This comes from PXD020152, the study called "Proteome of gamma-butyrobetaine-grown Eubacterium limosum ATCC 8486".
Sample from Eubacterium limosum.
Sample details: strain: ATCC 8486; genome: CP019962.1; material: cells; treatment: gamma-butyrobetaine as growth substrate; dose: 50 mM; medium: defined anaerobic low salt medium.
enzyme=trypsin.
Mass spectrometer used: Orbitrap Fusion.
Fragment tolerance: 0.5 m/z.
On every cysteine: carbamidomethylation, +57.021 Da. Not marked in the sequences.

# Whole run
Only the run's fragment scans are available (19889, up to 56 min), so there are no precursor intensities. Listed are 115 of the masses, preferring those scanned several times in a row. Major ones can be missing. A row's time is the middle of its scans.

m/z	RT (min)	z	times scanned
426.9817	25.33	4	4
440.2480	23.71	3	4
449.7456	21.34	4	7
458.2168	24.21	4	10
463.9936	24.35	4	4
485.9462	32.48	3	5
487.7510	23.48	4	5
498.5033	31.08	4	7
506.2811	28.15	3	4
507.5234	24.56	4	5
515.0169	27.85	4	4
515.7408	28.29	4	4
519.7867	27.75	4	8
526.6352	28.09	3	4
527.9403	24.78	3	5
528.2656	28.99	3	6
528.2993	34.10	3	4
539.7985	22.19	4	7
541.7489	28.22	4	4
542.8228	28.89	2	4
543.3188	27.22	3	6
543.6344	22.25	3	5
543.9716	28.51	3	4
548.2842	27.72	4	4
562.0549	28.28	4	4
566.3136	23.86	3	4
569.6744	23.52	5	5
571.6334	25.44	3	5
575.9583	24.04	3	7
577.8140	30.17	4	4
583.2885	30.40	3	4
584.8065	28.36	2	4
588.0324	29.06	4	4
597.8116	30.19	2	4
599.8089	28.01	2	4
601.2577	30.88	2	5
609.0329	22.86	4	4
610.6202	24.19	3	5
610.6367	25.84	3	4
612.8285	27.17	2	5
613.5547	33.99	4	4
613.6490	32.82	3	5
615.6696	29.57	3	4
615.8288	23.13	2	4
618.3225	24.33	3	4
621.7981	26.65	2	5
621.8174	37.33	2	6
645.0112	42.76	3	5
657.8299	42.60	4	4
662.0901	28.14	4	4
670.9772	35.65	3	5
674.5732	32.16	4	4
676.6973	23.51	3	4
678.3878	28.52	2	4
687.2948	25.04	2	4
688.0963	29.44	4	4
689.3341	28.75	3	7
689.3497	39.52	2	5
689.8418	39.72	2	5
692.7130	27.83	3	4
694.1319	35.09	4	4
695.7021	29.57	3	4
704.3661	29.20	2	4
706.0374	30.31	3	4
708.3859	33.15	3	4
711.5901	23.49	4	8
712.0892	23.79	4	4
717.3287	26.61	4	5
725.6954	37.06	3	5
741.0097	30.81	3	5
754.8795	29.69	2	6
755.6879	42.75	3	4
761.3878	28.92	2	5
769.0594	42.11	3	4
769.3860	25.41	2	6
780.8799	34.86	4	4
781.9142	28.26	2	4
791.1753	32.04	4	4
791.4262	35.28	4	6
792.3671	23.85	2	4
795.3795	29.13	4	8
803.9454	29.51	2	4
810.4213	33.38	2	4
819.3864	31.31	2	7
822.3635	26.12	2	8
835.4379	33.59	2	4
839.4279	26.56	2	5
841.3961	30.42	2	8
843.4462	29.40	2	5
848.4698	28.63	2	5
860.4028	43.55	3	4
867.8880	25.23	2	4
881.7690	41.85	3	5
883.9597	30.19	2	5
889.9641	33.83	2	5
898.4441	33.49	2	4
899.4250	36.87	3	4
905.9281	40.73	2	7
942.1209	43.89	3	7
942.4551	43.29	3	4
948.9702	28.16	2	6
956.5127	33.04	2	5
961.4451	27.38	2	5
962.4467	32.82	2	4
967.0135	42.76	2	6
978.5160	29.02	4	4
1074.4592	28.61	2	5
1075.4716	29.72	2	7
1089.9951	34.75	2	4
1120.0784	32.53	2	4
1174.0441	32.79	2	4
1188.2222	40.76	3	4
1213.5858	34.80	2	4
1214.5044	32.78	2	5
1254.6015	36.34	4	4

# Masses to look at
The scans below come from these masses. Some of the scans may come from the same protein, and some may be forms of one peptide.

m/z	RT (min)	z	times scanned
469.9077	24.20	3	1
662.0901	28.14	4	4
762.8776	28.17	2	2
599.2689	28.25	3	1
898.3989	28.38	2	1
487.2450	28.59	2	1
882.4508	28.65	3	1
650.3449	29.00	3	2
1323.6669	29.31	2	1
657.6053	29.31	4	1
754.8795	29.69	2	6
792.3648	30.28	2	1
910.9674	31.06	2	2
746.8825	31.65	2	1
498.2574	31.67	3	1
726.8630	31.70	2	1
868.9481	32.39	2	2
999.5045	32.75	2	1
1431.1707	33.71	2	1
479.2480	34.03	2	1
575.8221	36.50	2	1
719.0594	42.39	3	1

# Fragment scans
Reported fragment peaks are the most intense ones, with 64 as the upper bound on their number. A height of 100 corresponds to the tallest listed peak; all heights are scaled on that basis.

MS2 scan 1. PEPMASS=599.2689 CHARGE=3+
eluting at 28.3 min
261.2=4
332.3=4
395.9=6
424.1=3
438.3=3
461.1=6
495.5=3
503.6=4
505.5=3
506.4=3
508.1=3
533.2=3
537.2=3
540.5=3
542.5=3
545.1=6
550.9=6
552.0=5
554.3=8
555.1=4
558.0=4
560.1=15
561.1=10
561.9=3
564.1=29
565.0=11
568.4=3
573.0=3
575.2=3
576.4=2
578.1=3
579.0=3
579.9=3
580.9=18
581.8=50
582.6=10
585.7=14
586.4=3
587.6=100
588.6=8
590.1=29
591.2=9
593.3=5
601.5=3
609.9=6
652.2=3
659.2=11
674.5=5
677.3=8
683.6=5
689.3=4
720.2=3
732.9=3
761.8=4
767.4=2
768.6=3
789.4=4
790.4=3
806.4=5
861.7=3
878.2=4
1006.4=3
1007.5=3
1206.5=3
Candidate sequences:
#1 EGEDFVEAETVEEANK	0.99
Source protein: NAD(P)-dependent oxidoreductase (PTZ04_06920, A0ABT5UM28)
Annotation:
y2	261.2
y3	332.3
y4	461.1
y5	590.1
y6	689.3
y11^2+	609.9
b5	578.1
b6	677.3
b7	806.4
b9	1006.4
b10^2+	554.3
b11	1206.5
b5-H2O or y10^2+	560.1
b6-H2O or b12-H2O^2+	659.2
y5 isotope	591.2
b9 isotope	1007.5

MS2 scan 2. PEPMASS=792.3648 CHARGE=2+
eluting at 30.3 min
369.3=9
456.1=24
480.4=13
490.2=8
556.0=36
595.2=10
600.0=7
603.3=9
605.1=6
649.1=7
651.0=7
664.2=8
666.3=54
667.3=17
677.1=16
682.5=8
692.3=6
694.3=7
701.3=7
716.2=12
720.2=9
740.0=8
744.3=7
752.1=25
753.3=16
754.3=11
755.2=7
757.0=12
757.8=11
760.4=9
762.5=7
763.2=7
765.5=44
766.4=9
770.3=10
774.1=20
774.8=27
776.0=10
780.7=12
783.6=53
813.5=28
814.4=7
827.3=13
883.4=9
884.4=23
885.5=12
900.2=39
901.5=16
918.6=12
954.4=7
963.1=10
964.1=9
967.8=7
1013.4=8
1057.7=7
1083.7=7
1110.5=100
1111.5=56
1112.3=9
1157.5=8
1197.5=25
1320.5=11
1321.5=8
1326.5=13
Candidate sequences:
#1 EQESPEAFADAYVK	0.99
Source protein: Methionine synthase (B2M23_12295, A0AAC9W3N5)
Annotation:
y4	480.4
y5	595.2
y6	666.3
y7	813.5
y8	884.4
y9	1013.4
y10	1110.5
y10^2+	556.0
y11	1197.5
y12	1326.5
b3-H2O	369.3
b4-H2O	456.1
b8-H2O	900.2
b11-H2O	1157.5
b12-H2O	1320.5
precursor-H2O^2+	783.6
y6 isotope	667.3
y7 isotope	814.4
y8 isotope	885.5
y10 isotope	1111.5

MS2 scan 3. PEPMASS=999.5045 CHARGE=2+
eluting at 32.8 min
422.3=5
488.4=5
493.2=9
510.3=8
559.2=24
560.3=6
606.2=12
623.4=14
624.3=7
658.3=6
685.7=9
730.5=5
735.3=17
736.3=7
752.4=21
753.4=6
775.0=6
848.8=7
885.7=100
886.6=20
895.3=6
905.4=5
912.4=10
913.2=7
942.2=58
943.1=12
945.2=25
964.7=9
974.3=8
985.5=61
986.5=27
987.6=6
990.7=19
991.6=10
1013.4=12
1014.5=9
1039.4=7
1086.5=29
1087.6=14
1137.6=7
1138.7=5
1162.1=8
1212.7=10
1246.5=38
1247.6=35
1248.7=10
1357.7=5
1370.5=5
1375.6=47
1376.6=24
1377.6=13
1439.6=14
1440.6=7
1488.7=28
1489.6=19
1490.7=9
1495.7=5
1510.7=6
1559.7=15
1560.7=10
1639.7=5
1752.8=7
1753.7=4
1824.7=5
Candidate sequences:
#1 NNPLALECTPETVAEIAR	0.99
Source protein: NAD(P)-dependent oxidoreductase (PTZ04_06920, A0ABT5UM28)
Annotation:
y4	488.4
y5	559.2
y6	658.3
y9	985.5
y10	1086.5
y11	1246.5
y12	1375.6
y13	1488.7
y14	1559.7
y16^2+	885.7
y17^2+	942.2
b5	510.3
b6	623.4
b7	752.4
b8	912.4
b9	1013.4
b13	1439.6
b14	1510.7
b15	1639.7
y12-H2O	1357.7
b4-NH3	422.3
b6-NH3	606.2
b7-NH3	735.3
b8-NH3	895.3
b5-NH3 or y9^2+	493.2
precursor-H2O^2+	990.7
y5 isotope	560.3
b6 isotope	624.3
b7-NH3 isotope	736.3
b7 isotope	753.4
b8 isotope	913.2
y9 isotope	986.5
b9 isotope	1014.5
y10 isotope	1087.6
y11 isotope	1247.6
y12 isotope	1376.6
b13 isotope	1440.6
y13 isotope	1489.6
y14 isotope	1560.7

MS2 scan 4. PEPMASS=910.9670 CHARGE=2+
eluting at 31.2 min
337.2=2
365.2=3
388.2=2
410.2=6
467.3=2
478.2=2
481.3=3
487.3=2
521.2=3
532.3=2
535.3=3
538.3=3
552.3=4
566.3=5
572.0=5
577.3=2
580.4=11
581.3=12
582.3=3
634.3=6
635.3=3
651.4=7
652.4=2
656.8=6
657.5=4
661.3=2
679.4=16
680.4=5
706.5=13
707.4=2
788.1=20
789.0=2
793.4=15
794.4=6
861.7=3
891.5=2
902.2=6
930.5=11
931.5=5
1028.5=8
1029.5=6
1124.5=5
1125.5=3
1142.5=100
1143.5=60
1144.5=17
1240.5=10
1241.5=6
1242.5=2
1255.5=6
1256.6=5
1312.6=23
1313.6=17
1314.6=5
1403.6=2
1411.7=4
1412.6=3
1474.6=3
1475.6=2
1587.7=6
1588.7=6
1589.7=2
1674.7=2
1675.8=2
Candidate sequences:
#1 VFYVGLPDHPDYALSK	0.99
Source protein: Cystathionine gamma-synthase (B2M23_08265, A0AAC9QTQ4)
Annotation:
y5	581.3
y7	793.4
y8	930.5
y10	1142.5
y11	1255.5
y12	1312.6
y12^2+	656.8
y13	1411.7
y13^2+	706.5
y14^2+	788.1
b3	410.2
b5	566.3
b6	679.4
b8	891.5
b11	1240.5
b12	1403.6
b13	1474.6
b14	1587.7
b15	1674.7
y10-H2O	1124.5
b6-H2O	661.3
a4	481.3
a5	538.3
a6	651.4
y5 isotope	582.3
b6 isotope	680.4
y7 isotope	794.4
y8 isotope	931.5
y10 isotope	1143.5
b11 isotope	1241.5
y11 isotope	1256.6
y12 isotope	1313.6
y13 isotope	1412.6
b13 isotope	1475.6
b14 isotope	1588.7
b15 isotope	1675.8

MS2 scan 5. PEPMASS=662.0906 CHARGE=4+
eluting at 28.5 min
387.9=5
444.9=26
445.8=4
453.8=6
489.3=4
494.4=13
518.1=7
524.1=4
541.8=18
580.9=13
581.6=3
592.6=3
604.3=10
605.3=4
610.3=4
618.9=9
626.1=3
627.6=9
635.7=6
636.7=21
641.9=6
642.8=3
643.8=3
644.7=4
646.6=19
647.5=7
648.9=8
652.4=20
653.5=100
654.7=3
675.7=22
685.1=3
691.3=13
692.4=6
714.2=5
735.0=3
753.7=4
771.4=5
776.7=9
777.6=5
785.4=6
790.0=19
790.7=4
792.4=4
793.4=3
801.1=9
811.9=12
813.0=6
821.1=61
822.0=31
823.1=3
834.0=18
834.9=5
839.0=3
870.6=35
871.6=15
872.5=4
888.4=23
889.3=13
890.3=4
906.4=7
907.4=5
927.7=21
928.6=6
Candidate sequences:
#1 LFNSISSHHGLQFTAVNTSDTAAVK	0.99
Source protein: Cystathionine gamma-synthase (B2M23_08265, A0AAC9QTQ4)
Annotation:
y5	489.3
y6	604.3
y7	691.3
y8	792.4
y9	906.4
b15^2+	821.1
b16^2+	870.6
b17^2+	927.7
b17^3+	618.9
b24^3+	834.0
y9-H2O	888.4
b12-H2O^2+ or b18^3+	652.4
y16^2+ or b15-H2O^2+	811.9
y6 isotope	605.3
y7 isotope	692.4
y9-H2O isotope	889.3
y9 isotope	907.4

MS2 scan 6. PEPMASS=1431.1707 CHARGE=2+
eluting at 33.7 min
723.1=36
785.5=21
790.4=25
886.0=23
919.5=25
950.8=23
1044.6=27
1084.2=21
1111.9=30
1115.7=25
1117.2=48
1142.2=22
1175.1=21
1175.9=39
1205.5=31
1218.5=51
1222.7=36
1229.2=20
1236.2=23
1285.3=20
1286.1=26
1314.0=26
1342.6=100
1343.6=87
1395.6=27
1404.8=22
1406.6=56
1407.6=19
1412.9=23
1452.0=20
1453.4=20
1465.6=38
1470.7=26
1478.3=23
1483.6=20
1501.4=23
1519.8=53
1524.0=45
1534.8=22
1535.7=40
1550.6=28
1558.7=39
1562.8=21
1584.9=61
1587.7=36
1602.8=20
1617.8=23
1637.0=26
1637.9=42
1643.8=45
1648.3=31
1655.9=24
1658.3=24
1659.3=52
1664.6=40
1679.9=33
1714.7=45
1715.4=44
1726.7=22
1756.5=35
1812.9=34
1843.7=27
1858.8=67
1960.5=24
Candidate sequences:
#1 LANNAGVVYTGSAGDEPGAVVEMYDYAK	0.90
Source protein: NAD(P)-dependent oxidoreductase (PTZ04_06920, A0ABT5UM28)
Annotation:
y6	790.4
y7	919.5
y12	1342.6
y15	1643.8
y16	1714.7
y18	1858.8
b13	1218.5
b16	1519.8
b20	1843.7
b19-H2O	1726.7
y12 isotope	1343.6

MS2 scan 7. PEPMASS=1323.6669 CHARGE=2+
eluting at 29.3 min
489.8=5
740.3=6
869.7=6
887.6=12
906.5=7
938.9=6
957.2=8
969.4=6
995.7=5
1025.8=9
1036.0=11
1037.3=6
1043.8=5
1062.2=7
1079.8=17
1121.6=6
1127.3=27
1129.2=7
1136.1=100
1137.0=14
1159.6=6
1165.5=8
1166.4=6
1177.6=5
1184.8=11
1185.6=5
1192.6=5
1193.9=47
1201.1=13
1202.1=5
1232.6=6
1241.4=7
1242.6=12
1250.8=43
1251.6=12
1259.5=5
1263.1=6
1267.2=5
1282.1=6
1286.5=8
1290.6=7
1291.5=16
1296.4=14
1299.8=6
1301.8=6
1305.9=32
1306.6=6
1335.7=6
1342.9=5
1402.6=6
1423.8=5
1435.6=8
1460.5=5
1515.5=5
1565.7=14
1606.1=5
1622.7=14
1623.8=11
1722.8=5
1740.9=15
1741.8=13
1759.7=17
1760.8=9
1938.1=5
Candidate sequences:
#1 LFN(deam)SISSHHGLQFTAVNTSDTAAVK	0.98
Source protein: Cystathionine gamma-synthase (B2M23_08265, A0AAC9QTQ4)
Annotation:
y9	906.5
y15	1565.7
y16	1622.7
y17	1759.7
y20^2+	1036.0
y22^2+	1136.1
y23^2+	1193.9
y24^2+	1267.2
b8	887.6
b16	1740.9
b20^2+	1079.8
b22^2+	1165.5
b23^2+	1201.1
b24^2+	1250.8
y12-H2O	1159.6
y13-H2O	1306.6
y14-NH3	1435.6
b16-H2O	1722.8
b16 isotope	1741.8
y17 isotope	1760.8

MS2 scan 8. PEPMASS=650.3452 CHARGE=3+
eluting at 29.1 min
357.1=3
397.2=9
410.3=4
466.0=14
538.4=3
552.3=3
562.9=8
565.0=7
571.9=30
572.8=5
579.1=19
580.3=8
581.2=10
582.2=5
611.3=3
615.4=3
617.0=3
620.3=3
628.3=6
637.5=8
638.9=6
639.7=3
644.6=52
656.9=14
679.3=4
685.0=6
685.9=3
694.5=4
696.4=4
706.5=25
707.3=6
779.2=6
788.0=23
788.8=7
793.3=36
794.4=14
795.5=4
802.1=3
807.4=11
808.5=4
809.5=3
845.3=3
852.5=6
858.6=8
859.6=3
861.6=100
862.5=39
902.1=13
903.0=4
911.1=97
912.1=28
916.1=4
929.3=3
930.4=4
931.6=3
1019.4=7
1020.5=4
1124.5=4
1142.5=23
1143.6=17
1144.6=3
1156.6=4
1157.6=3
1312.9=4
Compared with scan 4, the neutral mass is about 128.09 Da heavier. Shared peaks include scan 4's y5, y7, y8, y10, y12^2+, y13^2+ and y14^2+. Moved by the same mass: that scan's b5 to 694.5 (b6 here), b6 to 807.4 (b7 here), b8 to 1019.4 (b9 here).
Candidate sequences:
#1 KVFYVGLPDHPDYALSK	0.99
Source protein: Cystathionine gamma-synthase (B2M23_08265, A0AAC9QTQ4)
Annotation:
y5	581.2
y6	696.4
y7	793.3
y7^2+	397.2
y8	930.4
y8^2+	466.0
y10	1142.5
y10^2+	571.9
y11^2+	628.3
y12^2+	656.9
y13^2+	706.5
y14^2+	788.0
y15^2+	861.6
y16^2+	911.1
b5	637.5
b6	694.5
b7	807.4
b9	1019.4
b10	1156.6
b10^2+	579.1
b12^2+	685.0
b15^2+	858.6
y6-NH3	679.3
y10-H2O	1124.5
y10-H2O^2+	562.9
b16^2+ or y16-H2O^2+	902.1
precursor-H2O^3+	644.6
y7 isotope	794.4
b7 isotope	808.5
b9 isotope	1020.5
y10 isotope	1143.6
b10 isotope	1157.6

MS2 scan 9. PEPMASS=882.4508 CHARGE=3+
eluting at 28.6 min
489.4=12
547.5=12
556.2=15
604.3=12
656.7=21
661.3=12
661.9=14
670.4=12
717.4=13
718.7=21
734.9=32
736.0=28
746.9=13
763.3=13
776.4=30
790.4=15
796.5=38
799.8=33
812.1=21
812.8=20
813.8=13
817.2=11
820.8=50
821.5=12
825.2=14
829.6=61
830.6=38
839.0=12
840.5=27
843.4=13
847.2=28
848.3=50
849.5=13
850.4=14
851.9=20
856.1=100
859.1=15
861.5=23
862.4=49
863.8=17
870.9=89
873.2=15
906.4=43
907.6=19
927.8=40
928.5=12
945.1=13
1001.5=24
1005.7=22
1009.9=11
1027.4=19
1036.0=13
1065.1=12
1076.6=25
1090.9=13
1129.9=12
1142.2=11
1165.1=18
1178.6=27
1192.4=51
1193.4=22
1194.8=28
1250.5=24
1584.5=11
Same neutral mass as scan 5, in a different charge state and at about the same time. Shared peaks include that scan's b15^2+, b16^2+, b17^2+, y5, y6 and y9.
Candidate sequences:
#1 LFNSISSHHGLQFTAVNTSDTAAVK	0.99
Source protein: Cystathionine gamma-synthase (B2M23_08265, A0AAC9QTQ4)
Annotation:
y5	489.4
y6	604.3
y9	906.4
y11	1076.6
y20^2+	1036.0
b12^2+	661.3
b13^2+	734.9
b15^2+	820.8
b16^2+	870.9
b17^2+	927.8
b21^2+	1129.9
b22^2+	1165.1
b24^2+	1250.5
b14-H2O^2+	776.4
b16-H2O^2+	861.5
y16^2+ or b15-H2O^2+	812.1
y9 isotope	907.6

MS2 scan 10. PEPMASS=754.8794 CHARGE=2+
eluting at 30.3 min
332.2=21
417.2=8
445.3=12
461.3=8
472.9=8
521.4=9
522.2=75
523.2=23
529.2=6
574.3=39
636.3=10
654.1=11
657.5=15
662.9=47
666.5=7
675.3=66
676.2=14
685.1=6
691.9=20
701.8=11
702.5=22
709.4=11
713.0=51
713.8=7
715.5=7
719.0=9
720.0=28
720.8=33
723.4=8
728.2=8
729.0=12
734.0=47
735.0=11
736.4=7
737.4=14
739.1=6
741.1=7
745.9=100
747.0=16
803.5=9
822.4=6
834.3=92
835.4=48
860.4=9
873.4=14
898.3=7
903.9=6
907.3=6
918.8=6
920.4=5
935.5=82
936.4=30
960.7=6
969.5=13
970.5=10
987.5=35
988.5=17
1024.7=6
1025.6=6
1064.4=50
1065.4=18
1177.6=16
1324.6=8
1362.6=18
Candidate sequences:
#1 AIFIETPTNPM(ox)MK	0.55
#2 AIFIETPTNPMM(ox)K	0.45
Source protein: Cystathionine gamma-synthase (B2M23_08265, A0AAC9QTQ4)
Annotation under the best match:
y4	522.2
y5	636.3
y6	737.4
y7	834.3
y8	935.5
y9	1064.4
y10	1177.6
y11	1324.6
y11^2+	662.9
b3	332.2
b4	445.3
b5	574.3
b6	675.3
b8	873.4
b9	987.5
b12	1362.6
b9-H2O	969.5
a4	417.2
precursor-H2O^2+	745.9
y4 isotope	523.2
b6 isotope	676.2
y7 isotope	835.4
y8 isotope	936.4
b9 isotope	988.5
y9 isotope	1065.4

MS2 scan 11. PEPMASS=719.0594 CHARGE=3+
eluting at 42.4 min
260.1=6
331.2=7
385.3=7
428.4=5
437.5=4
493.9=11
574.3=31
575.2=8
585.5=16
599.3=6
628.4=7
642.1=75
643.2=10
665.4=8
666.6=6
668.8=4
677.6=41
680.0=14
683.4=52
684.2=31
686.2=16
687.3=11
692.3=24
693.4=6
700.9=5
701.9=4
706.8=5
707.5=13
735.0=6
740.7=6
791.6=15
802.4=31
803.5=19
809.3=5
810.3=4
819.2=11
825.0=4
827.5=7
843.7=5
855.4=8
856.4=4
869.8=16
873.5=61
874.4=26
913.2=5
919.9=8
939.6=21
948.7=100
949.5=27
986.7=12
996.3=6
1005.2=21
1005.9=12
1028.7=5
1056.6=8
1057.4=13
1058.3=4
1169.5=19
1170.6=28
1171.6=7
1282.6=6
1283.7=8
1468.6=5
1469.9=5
Candidate sequences:
#1 LSVGLEDINDLIADLDQALK	0.99
Source protein: Cystathionine gamma-synthase (B2M23_08265, A0AAC9QTQ4)
Annotation:
y2	260.1
y3	331.2
y5	574.3
y6	687.3
y7	802.4
y8	873.5
y9	986.7
y9^2+	493.9
b6	599.3
b8	827.5
b10	1056.6
b11	1169.5
b11^2+	585.5
b12	1282.6
b12^2+	642.1
b13^2+	677.6
b14	1468.6
b14^2+	735.0
b15^2+	791.6
b18^2+	948.7
b19^2+	1005.2
y8-H2O	855.4
b8-H2O	809.3
b18-H2O^2+	939.6
y5 isotope	575.2
y7 isotope	803.5
y8 isotope	874.4

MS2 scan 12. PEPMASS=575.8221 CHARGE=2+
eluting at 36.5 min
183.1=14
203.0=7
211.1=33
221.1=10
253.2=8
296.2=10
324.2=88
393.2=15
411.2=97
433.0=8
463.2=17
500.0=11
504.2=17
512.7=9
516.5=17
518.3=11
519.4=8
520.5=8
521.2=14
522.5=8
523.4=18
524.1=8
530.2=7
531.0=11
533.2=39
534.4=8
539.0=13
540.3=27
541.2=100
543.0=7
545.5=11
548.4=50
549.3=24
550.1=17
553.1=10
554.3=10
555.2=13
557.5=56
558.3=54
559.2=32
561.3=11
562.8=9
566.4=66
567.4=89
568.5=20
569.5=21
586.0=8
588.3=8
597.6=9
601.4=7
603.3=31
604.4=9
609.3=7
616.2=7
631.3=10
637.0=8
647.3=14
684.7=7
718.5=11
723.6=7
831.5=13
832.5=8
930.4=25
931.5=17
Candidate sequences:
#1 YQLVVDLVTT	0.99
Source protein: Phage protein (B2M23_11360, A0AAC9W3P3)
Annotation:
y2	221.1
y5	548.4
y6	647.3
b4	504.2
b5	603.3
b6	718.5
b7	831.5
b8	930.4
y2-H2O	203.0
y5-H2O	530.2
precursor-H2O^2+	566.4
y5 isotope	549.3
b5 isotope	604.4
b7 isotope	832.5
b8 isotope	931.5

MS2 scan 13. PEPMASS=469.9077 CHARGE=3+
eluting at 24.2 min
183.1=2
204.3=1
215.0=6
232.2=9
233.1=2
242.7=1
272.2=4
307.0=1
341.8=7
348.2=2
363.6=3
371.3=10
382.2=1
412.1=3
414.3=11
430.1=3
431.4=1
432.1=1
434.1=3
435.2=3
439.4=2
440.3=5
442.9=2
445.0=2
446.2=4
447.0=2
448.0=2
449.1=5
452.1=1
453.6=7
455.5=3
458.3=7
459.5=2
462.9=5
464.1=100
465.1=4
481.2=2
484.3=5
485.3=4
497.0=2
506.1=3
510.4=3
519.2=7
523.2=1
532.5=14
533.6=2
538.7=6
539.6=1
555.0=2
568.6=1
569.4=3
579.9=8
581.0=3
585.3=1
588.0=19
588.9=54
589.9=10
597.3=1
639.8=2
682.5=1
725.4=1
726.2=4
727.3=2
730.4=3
Candidate sequences:
#1 ACIDHEPTIVPR	0.99
Source protein: NAD(P)-dependent oxidoreductase (PTZ04_06920, A0ABT5UM28)
Annotation:
y2	272.2
y3	371.3
y4	484.3
y6^2+	341.8
y9^2+	532.5
y10^2+	588.9
b2	232.2
b6	726.2
b6^2+	363.6
b7^2+	412.1
b9^2+	519.2
y10-H2O^2+	579.9
precursor-H2O^3+	464.1
b6 isotope	727.3

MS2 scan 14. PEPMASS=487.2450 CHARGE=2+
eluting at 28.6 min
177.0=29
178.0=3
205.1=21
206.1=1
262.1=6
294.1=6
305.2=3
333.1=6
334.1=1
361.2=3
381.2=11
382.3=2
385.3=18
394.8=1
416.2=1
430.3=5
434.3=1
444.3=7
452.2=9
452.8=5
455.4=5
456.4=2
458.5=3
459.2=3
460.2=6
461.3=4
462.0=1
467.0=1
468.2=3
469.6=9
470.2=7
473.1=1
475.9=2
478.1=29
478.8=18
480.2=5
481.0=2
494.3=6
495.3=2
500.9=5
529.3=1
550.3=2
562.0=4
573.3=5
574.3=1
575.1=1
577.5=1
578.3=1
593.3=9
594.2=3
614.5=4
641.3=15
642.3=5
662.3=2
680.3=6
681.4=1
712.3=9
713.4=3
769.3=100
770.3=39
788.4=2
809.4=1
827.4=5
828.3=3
Candidate sequences:
#1 GFGAM(ox)ISFK	0.99
Source protein: Cystathionine gamma-synthase (B2M23_08265, A0AAC9QTQ4)
Annotation:
y2	294.1
y3	381.2
y4	494.3
y5	641.3
y6	712.3
y7	769.3
y7^2+	385.3
b2	205.1
b3	262.1
b4	333.1
b5	480.2
b6	593.3
b7	680.3
b8	827.4
a2	177.0
a5	452.2
precursor-H2O^2+	478.1
y3 isotope	382.3
y4 isotope	495.3
b6 isotope	594.2
y5 isotope	642.3
b7 isotope	681.4
y6 isotope	713.4
y7 isotope	770.3
b8 isotope	828.3

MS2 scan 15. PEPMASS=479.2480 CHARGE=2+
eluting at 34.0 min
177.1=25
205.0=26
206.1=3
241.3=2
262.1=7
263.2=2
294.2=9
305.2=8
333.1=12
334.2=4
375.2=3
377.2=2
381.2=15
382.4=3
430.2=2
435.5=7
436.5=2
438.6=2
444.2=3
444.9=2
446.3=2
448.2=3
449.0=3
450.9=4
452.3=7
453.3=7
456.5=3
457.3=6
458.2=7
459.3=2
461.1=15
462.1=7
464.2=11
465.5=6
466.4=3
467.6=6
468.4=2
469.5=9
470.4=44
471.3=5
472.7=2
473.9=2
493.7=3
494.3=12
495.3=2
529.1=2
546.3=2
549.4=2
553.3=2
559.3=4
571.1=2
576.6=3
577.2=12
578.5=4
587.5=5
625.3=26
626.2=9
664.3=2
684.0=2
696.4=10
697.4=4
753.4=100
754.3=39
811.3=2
Against scan 14, this peptide measures about 15.99 Da lighter. Recurring here: that scan's b2, b3, b4, y2, y3 and y4. Moved by the same mass: scan 14's b5 to 464.2, b6 to 577.2, b7 to 664.3, y5 to 625.3, y6 to 696.4.
Candidate sequences:
#1 GFGAMISFK	0.99
Source protein: Cystathionine gamma-synthase (B2M23_08265, A0AAC9QTQ4)
Annotation:
y2	294.2
y3	381.2
y4	494.3
y5	625.3
y6	696.4
y7	753.4
b2	205.0
b3	262.1
b4	333.1
b5	464.2
b6	577.2
b7	664.3
b6-H2O	559.3
a2	177.1
precursor-H2O^2+	470.4
y3 isotope	382.4
y4 isotope	495.3
y5 isotope	626.2
y6 isotope	697.4
y7 isotope	754.3

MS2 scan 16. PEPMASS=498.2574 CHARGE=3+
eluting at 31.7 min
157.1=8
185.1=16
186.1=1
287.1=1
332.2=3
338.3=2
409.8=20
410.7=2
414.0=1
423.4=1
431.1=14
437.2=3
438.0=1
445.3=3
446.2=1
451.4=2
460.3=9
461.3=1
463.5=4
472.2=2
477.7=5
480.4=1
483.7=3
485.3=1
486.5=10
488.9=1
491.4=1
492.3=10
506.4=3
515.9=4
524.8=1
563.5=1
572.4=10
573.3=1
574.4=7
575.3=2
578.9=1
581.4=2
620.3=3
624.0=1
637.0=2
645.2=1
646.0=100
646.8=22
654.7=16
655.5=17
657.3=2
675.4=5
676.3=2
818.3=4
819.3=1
Candidate sequences:
#1 AIFIETPTNPMMK	0.99
Source protein: Cystathionine gamma-synthase (B2M23_08265, A0AAC9QTQ4)
Annotation:
y4	506.4
y5	620.3
y7	818.3
y7^2+	409.8
y8^2+	460.3
y11^2+	654.7
b2	185.1
b3	332.2
b4	445.3
b5	574.4
b6	675.4
b6^2+	338.3
b8^2+	437.2
y9-H2O^2+	515.9
y10-H2O^2+	572.4
y11-H2O^2+	646.0
a2	157.1
precursor-H2O^3+	492.3
b4 isotope	446.2
b5 isotope	575.3
b6 isotope	676.3
y7 isotope	819.3

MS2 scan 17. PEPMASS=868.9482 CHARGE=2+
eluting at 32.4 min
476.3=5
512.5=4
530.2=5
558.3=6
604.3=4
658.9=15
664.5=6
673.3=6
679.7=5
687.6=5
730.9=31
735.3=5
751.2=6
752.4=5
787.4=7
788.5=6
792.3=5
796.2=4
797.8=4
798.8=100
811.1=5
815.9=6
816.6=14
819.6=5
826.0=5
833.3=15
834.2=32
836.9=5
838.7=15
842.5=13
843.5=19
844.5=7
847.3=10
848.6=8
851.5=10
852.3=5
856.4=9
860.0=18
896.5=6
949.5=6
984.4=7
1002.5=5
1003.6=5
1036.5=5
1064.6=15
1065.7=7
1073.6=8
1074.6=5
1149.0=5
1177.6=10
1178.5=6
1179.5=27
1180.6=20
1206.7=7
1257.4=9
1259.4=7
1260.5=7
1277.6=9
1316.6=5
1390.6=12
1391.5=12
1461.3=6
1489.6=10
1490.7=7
Candidate sequences:
#1 YLSGHN(deam)DTLAGFLVTK	0.99
Source protein: Cystathionine gamma-synthase (B2M23_08265, A0AAC9QTQ4)
Annotation:
y6	664.5
y7	735.3
y9	949.5
y10	1064.6
y11	1179.5
y12	1316.6
y12^2+	658.9
y14^2+	730.9
b5	558.3
b6	673.3
b9	1002.5
b10	1073.6
b12	1277.6
b13	1390.6
b14	1489.6
b9-H2O	984.4
b12-NH3	1260.5
a5	530.2
precursor-H2O^2+	860.0
y10 isotope	1065.7
b10 isotope	1074.6
y11 isotope	1180.6
b13 isotope	1391.5
b14 isotope	1490.7

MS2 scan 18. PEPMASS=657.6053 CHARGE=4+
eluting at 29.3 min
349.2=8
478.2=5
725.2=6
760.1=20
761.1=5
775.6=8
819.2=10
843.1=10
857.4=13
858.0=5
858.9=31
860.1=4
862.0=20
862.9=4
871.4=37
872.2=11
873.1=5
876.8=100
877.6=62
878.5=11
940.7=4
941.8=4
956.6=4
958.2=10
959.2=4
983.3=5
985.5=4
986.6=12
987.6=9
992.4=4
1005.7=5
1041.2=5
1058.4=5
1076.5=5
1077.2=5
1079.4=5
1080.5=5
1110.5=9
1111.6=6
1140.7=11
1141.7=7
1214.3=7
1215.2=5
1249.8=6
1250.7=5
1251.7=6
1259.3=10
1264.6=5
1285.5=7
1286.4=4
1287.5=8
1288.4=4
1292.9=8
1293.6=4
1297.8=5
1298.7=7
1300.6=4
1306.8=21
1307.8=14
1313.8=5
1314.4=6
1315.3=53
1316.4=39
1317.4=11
Candidate sequences: no confident match

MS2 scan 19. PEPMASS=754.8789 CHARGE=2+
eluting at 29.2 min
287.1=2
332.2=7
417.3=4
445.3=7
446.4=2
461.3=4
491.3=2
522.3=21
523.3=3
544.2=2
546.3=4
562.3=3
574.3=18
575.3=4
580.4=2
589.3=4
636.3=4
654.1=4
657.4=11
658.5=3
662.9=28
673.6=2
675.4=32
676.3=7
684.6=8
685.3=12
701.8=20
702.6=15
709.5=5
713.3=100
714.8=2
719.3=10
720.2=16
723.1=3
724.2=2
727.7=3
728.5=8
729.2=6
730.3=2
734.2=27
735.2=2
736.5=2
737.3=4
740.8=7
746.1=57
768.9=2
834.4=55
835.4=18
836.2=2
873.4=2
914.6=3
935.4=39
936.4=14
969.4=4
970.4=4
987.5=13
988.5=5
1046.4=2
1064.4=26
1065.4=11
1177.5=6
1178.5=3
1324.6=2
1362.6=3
Relative to scan 16, the neutral mass is about 15.99 Da heavier. Recurring here: scan 16's b3, b4, b5 and b6. Moved by the same mass, divided by the ion's charge: that scan's y4 to 522.3, y5 to 636.3, y7 to 834.4, y11^2+ to 662.9.
Candidate sequences:
#1 AIFIETPTNPM(ox)MK	0.55
#2 AIFIETPTNPMM(ox)K	0.45
Source protein: Cystathionine gamma-synthase (B2M23_08265, A0AAC9QTQ4)
Annotation under the best match:
y4	522.3
y5	636.3
y6	737.3
y7	834.4
y8	935.4
y9	1064.4
y10	1177.5
y10^2+	589.3
y11	1324.6
y11^2+	662.9
b3	332.2
b4	445.3
b5	574.3
b6	675.4
b8	873.4
b9	987.5
b12	1362.6
y6-NH3	720.2
y9-H2O	1046.4
b6-H2O	657.4
b9-H2O	969.4
b9-NH3	970.4
a4	417.3
a5	546.3
y6-H2O or y12^2+	719.3
precursor-H2O^2+	746.1
b4 isotope	446.4
y4 isotope	523.3
b5 isotope	575.3
b6-H2O isotope	658.5
b6 isotope	676.3
y7 isotope	835.4
y8 isotope	936.4
b9 isotope	988.5
y9 isotope	1065.4
y10 isotope	1178.5

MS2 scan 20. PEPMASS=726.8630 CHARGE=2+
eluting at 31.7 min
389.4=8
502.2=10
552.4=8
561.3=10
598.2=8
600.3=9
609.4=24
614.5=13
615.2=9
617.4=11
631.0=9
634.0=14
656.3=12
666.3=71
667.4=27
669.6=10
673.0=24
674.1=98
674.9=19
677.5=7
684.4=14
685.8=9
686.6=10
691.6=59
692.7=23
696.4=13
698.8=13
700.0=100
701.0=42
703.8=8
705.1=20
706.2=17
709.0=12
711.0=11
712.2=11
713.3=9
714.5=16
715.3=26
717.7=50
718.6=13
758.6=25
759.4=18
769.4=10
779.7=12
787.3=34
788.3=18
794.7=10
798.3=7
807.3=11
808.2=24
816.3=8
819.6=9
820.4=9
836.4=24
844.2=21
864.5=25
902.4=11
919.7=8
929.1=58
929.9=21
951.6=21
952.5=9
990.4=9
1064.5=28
Candidate sequences:
#1 AGEMLDGIGGYTIR	0.99
Source protein: NAD(P)-dependent oxidoreductase (PTZ04_06920, A0ABT5UM28)
Annotation:
y3	389.4
y4	552.4
y5	609.4
y6	666.3
y8	836.4
y9	951.6
y13^2+	691.6
b5	502.2
b7	674.1
b8	787.3
b8-H2O	769.4
a9	816.3
y10 or b11	1064.5
precursor-H2O^2+	717.7
y6 isotope	667.4
b7 isotope	674.9
b8 isotope	788.3
y9 isotope	952.5

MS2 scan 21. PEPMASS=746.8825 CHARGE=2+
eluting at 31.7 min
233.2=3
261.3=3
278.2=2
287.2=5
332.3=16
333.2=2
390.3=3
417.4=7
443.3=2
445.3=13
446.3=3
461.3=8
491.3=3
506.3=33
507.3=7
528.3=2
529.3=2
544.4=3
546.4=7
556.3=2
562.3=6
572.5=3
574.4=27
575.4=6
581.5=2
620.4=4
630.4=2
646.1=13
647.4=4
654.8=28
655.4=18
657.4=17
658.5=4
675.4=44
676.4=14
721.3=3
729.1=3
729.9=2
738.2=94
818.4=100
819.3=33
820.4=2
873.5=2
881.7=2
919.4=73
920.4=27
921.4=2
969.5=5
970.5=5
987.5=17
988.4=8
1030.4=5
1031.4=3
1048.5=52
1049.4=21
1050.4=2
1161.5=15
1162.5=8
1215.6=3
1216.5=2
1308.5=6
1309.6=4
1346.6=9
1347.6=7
Same neutral mass as scan 16, at another charge and at about the same time. Recurring here: scan 16's b3, b4, b5, b6, y4, y5, y7 and y11^2+.
Candidate sequences:
#1 AIFIETPTNPMMK	0.99
Source protein: Cystathionine gamma-synthase (B2M23_08265, A0AAC9QTQ4)
Annotation:
y2	278.2
y4	506.3
y5	620.4
y6	721.3
y7	818.4
y8	919.4
y9	1048.5
y10	1161.5
y11	1308.5
y11^2+	654.8
b3	332.3
b4	445.3
b5	574.4
b6	675.4
b8	873.5
b9	987.5
b11	1215.6
b12	1346.6
y9-H2O	1030.4
y11-H2O^2+	646.1
b5-H2O	556.3
b6-H2O	657.4
b9-H2O	969.5
b9-NH3	970.5
a4	417.4
a5	546.4
a6	647.4
precursor-H2O^2+	738.2
b4 isotope	446.3
y4 isotope	507.3
b5 isotope	575.4
b6-H2O isotope	658.5
b6 isotope	676.4
y7 isotope	819.3
y8 isotope	920.4
b9 isotope	988.4
y9 isotope	1049.4
y10 isotope	1162.5
b11 isotope	1216.5
y11 isotope	1309.6
b12 isotope	1347.6

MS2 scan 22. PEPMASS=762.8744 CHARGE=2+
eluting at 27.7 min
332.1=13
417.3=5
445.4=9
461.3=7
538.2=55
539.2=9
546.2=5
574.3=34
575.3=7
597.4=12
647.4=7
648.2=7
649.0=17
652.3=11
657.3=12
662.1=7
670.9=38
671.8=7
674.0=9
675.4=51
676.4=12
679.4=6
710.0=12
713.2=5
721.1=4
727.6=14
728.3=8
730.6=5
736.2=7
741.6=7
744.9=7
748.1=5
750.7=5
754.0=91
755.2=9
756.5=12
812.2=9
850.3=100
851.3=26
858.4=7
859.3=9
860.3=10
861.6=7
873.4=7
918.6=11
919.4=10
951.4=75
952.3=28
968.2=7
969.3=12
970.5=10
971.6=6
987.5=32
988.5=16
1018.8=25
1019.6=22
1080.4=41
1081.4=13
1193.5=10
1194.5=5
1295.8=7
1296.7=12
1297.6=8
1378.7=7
Against scan 21, the neutral mass is about 31.98 Da heavier. The peaks in common include scan 21's b3, b4, b5, b6, b8 and b9. Moved by the same mass: scan 21's b12 to 1378.7, y4 to 538.2, y5 to 652.3, y7 to 850.3, y8 to 951.4.
Candidate sequences:
#1 AIFIETPTNPM(ox)M(ox)K	0.99
Source protein: Cystathionine gamma-synthase (B2M23_08265, A0AAC9QTQ4)
Annotation:
y4	538.2
y5	652.3
y7	850.3
y8	951.4
y9	1080.4
y10	1193.5
y10^2+	597.4
y11^2+	670.9
y12^2+	727.6
b3	332.1
b4	445.4
b5	574.3
b6	675.4
b8	873.4
b9	987.5
b12	1378.7
y6-NH3	736.2
b6-H2O	657.3
a4	417.3
a5	546.2
a6	647.4
precursor-H2O^2+	754.0
y4 isotope	539.2
b5 isotope	575.3
b6 isotope	676.4
y7 isotope	851.3
y8 isotope	952.3
b9 isotope	988.5
y9 isotope	1081.4
y10 isotope	1194.5

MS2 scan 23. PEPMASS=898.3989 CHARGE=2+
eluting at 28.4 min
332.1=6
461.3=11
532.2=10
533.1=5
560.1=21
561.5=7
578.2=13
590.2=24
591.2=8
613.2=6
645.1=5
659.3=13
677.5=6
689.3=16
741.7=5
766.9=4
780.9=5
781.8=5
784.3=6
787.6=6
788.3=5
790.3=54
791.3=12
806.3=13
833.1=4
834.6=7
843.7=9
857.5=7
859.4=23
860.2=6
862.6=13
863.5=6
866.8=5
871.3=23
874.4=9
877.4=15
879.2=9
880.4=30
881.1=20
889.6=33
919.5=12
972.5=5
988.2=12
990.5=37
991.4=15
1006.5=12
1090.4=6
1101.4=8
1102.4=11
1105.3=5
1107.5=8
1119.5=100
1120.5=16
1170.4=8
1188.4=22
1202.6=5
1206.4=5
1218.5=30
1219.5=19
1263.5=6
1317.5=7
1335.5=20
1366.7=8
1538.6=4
The same neutral mass as scan 1, in a different charge state and at about the same time. Shared peaks include that scan's b5, b7, b9, b11, y3, y4, y5 and y6.
Candidate sequences:
#1 EGEDFVEAETVEEANK	0.99
Source protein: NAD(P)-dependent oxidoreductase (PTZ04_06920, A0ABT5UM28)
Annotation:
y3	332.1
y4	461.3
y5	590.2
y6	689.3
y7	790.3
y8	919.5
y9	990.5
y10	1119.5
y11	1218.5
b5	578.2
b7	806.3
b8	877.4
b9	1006.5
b10	1107.5
b11	1206.4
b12	1335.5
y9-H2O	972.5
y10-NH3	1102.4
b5-H2O	560.1
b6-H2O	659.3
b7-H2O	788.3
b8-H2O	859.4
b10-NH3	1090.4
b11-H2O	1188.4
b12-H2O	1317.5
precursor-H2O^2+	889.6
y5 isotope	591.2
y7 isotope	791.3
y9 isotope	991.4
y10 isotope	1120.5
y11 isotope	1219.5

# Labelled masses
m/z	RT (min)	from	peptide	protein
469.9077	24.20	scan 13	ACIDHEPTIVPR	NAD(P)-dependent oxidoreductase (A0ABT5UM28)
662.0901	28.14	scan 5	LFNSISSHHGLQFTAVNTSDTAAVK	Cystathionine gamma-synthase (A0AAC9QTQ4)
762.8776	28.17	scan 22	AIFIETPTNPM(ox)M(ox)K	Cystathionine gamma-synthase (A0AAC9QTQ4)
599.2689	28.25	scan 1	EGEDFVEAETVEEANK	NAD(P)-dependent oxidoreductase (A0ABT5UM28)
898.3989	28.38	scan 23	EGEDFVEAETVEEANK	NAD(P)-dependent oxidoreductase (A0ABT5UM28)
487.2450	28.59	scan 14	GFGAM(ox)ISFK	Cystathionine gamma-synthase (A0AAC9QTQ4)
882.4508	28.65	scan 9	LFNSISSHHGLQFTAVNTSDTAAVK	Cystathionine gamma-synthase (A0AAC9QTQ4)
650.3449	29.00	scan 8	KVFYVGLPDHPDYALSK	Cystathionine gamma-synthase (A0AAC9QTQ4)
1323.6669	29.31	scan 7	LFN(deam)SISSHHGLQFTAVNTSDTAAVK	Cystathionine gamma-synthase (A0AAC9QTQ4)
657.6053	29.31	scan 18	not assigned	-
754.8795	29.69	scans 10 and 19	AIFIETPTNPM(ox)MK (site uncertain)	Cystathionine gamma-synthase (A0AAC9QTQ4)
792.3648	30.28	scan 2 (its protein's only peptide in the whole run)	EQESPEAFADAYVK	Methionine synthase (A0AAC9W3N5) (rests on one peptide)
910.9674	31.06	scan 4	VFYVGLPDHPDYALSK	Cystathionine gamma-synthase (A0AAC9QTQ4)
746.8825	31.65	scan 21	AIFIETPTNPMMK	Cystathionine gamma-synthase (A0AAC9QTQ4)
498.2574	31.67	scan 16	AIFIETPTNPMMK	Cystathionine gamma-synthase (A0AAC9QTQ4)
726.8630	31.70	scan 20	AGEMLDGIGGYTIR	NAD(P)-dependent oxidoreductase (A0ABT5UM28)
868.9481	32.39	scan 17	YLSGHN(deam)DTLAGFLVTK	Cystathionine gamma-synthase (A0AAC9QTQ4)
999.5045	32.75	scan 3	NNPLALECTPETVAEIAR	NAD(P)-dependent oxidoreductase (A0ABT5UM28)
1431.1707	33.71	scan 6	LANNAGVVYTGSAGDEPGAVVEMYDYAK	NAD(P)-dependent oxidoreductase (A0ABT5UM28)
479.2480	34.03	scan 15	GFGAMISFK	Cystathionine gamma-synthase (A0AAC9QTQ4)
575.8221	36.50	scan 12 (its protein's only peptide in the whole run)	YQLVVDLVTT	Phage protein (A0AAC9W3P3) (rests on one peptide)
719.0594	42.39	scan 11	LSVGLEDINDLIADLDQALK	Cystathionine gamma-synthase (A0AAC9QTQ4)

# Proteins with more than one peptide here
- Scans 1, 3, 6, 13, 20 and 23: 5 peptides of NAD(P)-dependent oxidoreductase (PTZ04_06920, A0ABT5UM28). These scans cover residues 66-81, 148-175, 189-206, 331-342 and 359-372 of its 433 residues.
- Scans 4, 5, 7, 8, 9, 10, 11, 14, 15, 16, 17, 19, 21 and 22: 7 peptides of Cystathionine gamma-synthase (B2M23_08265, A0AAC9QTQ4). These scans cover residues 104-128, 137-149, 196-211, 271-287, 292-300 and 358-377 of its 377 residues.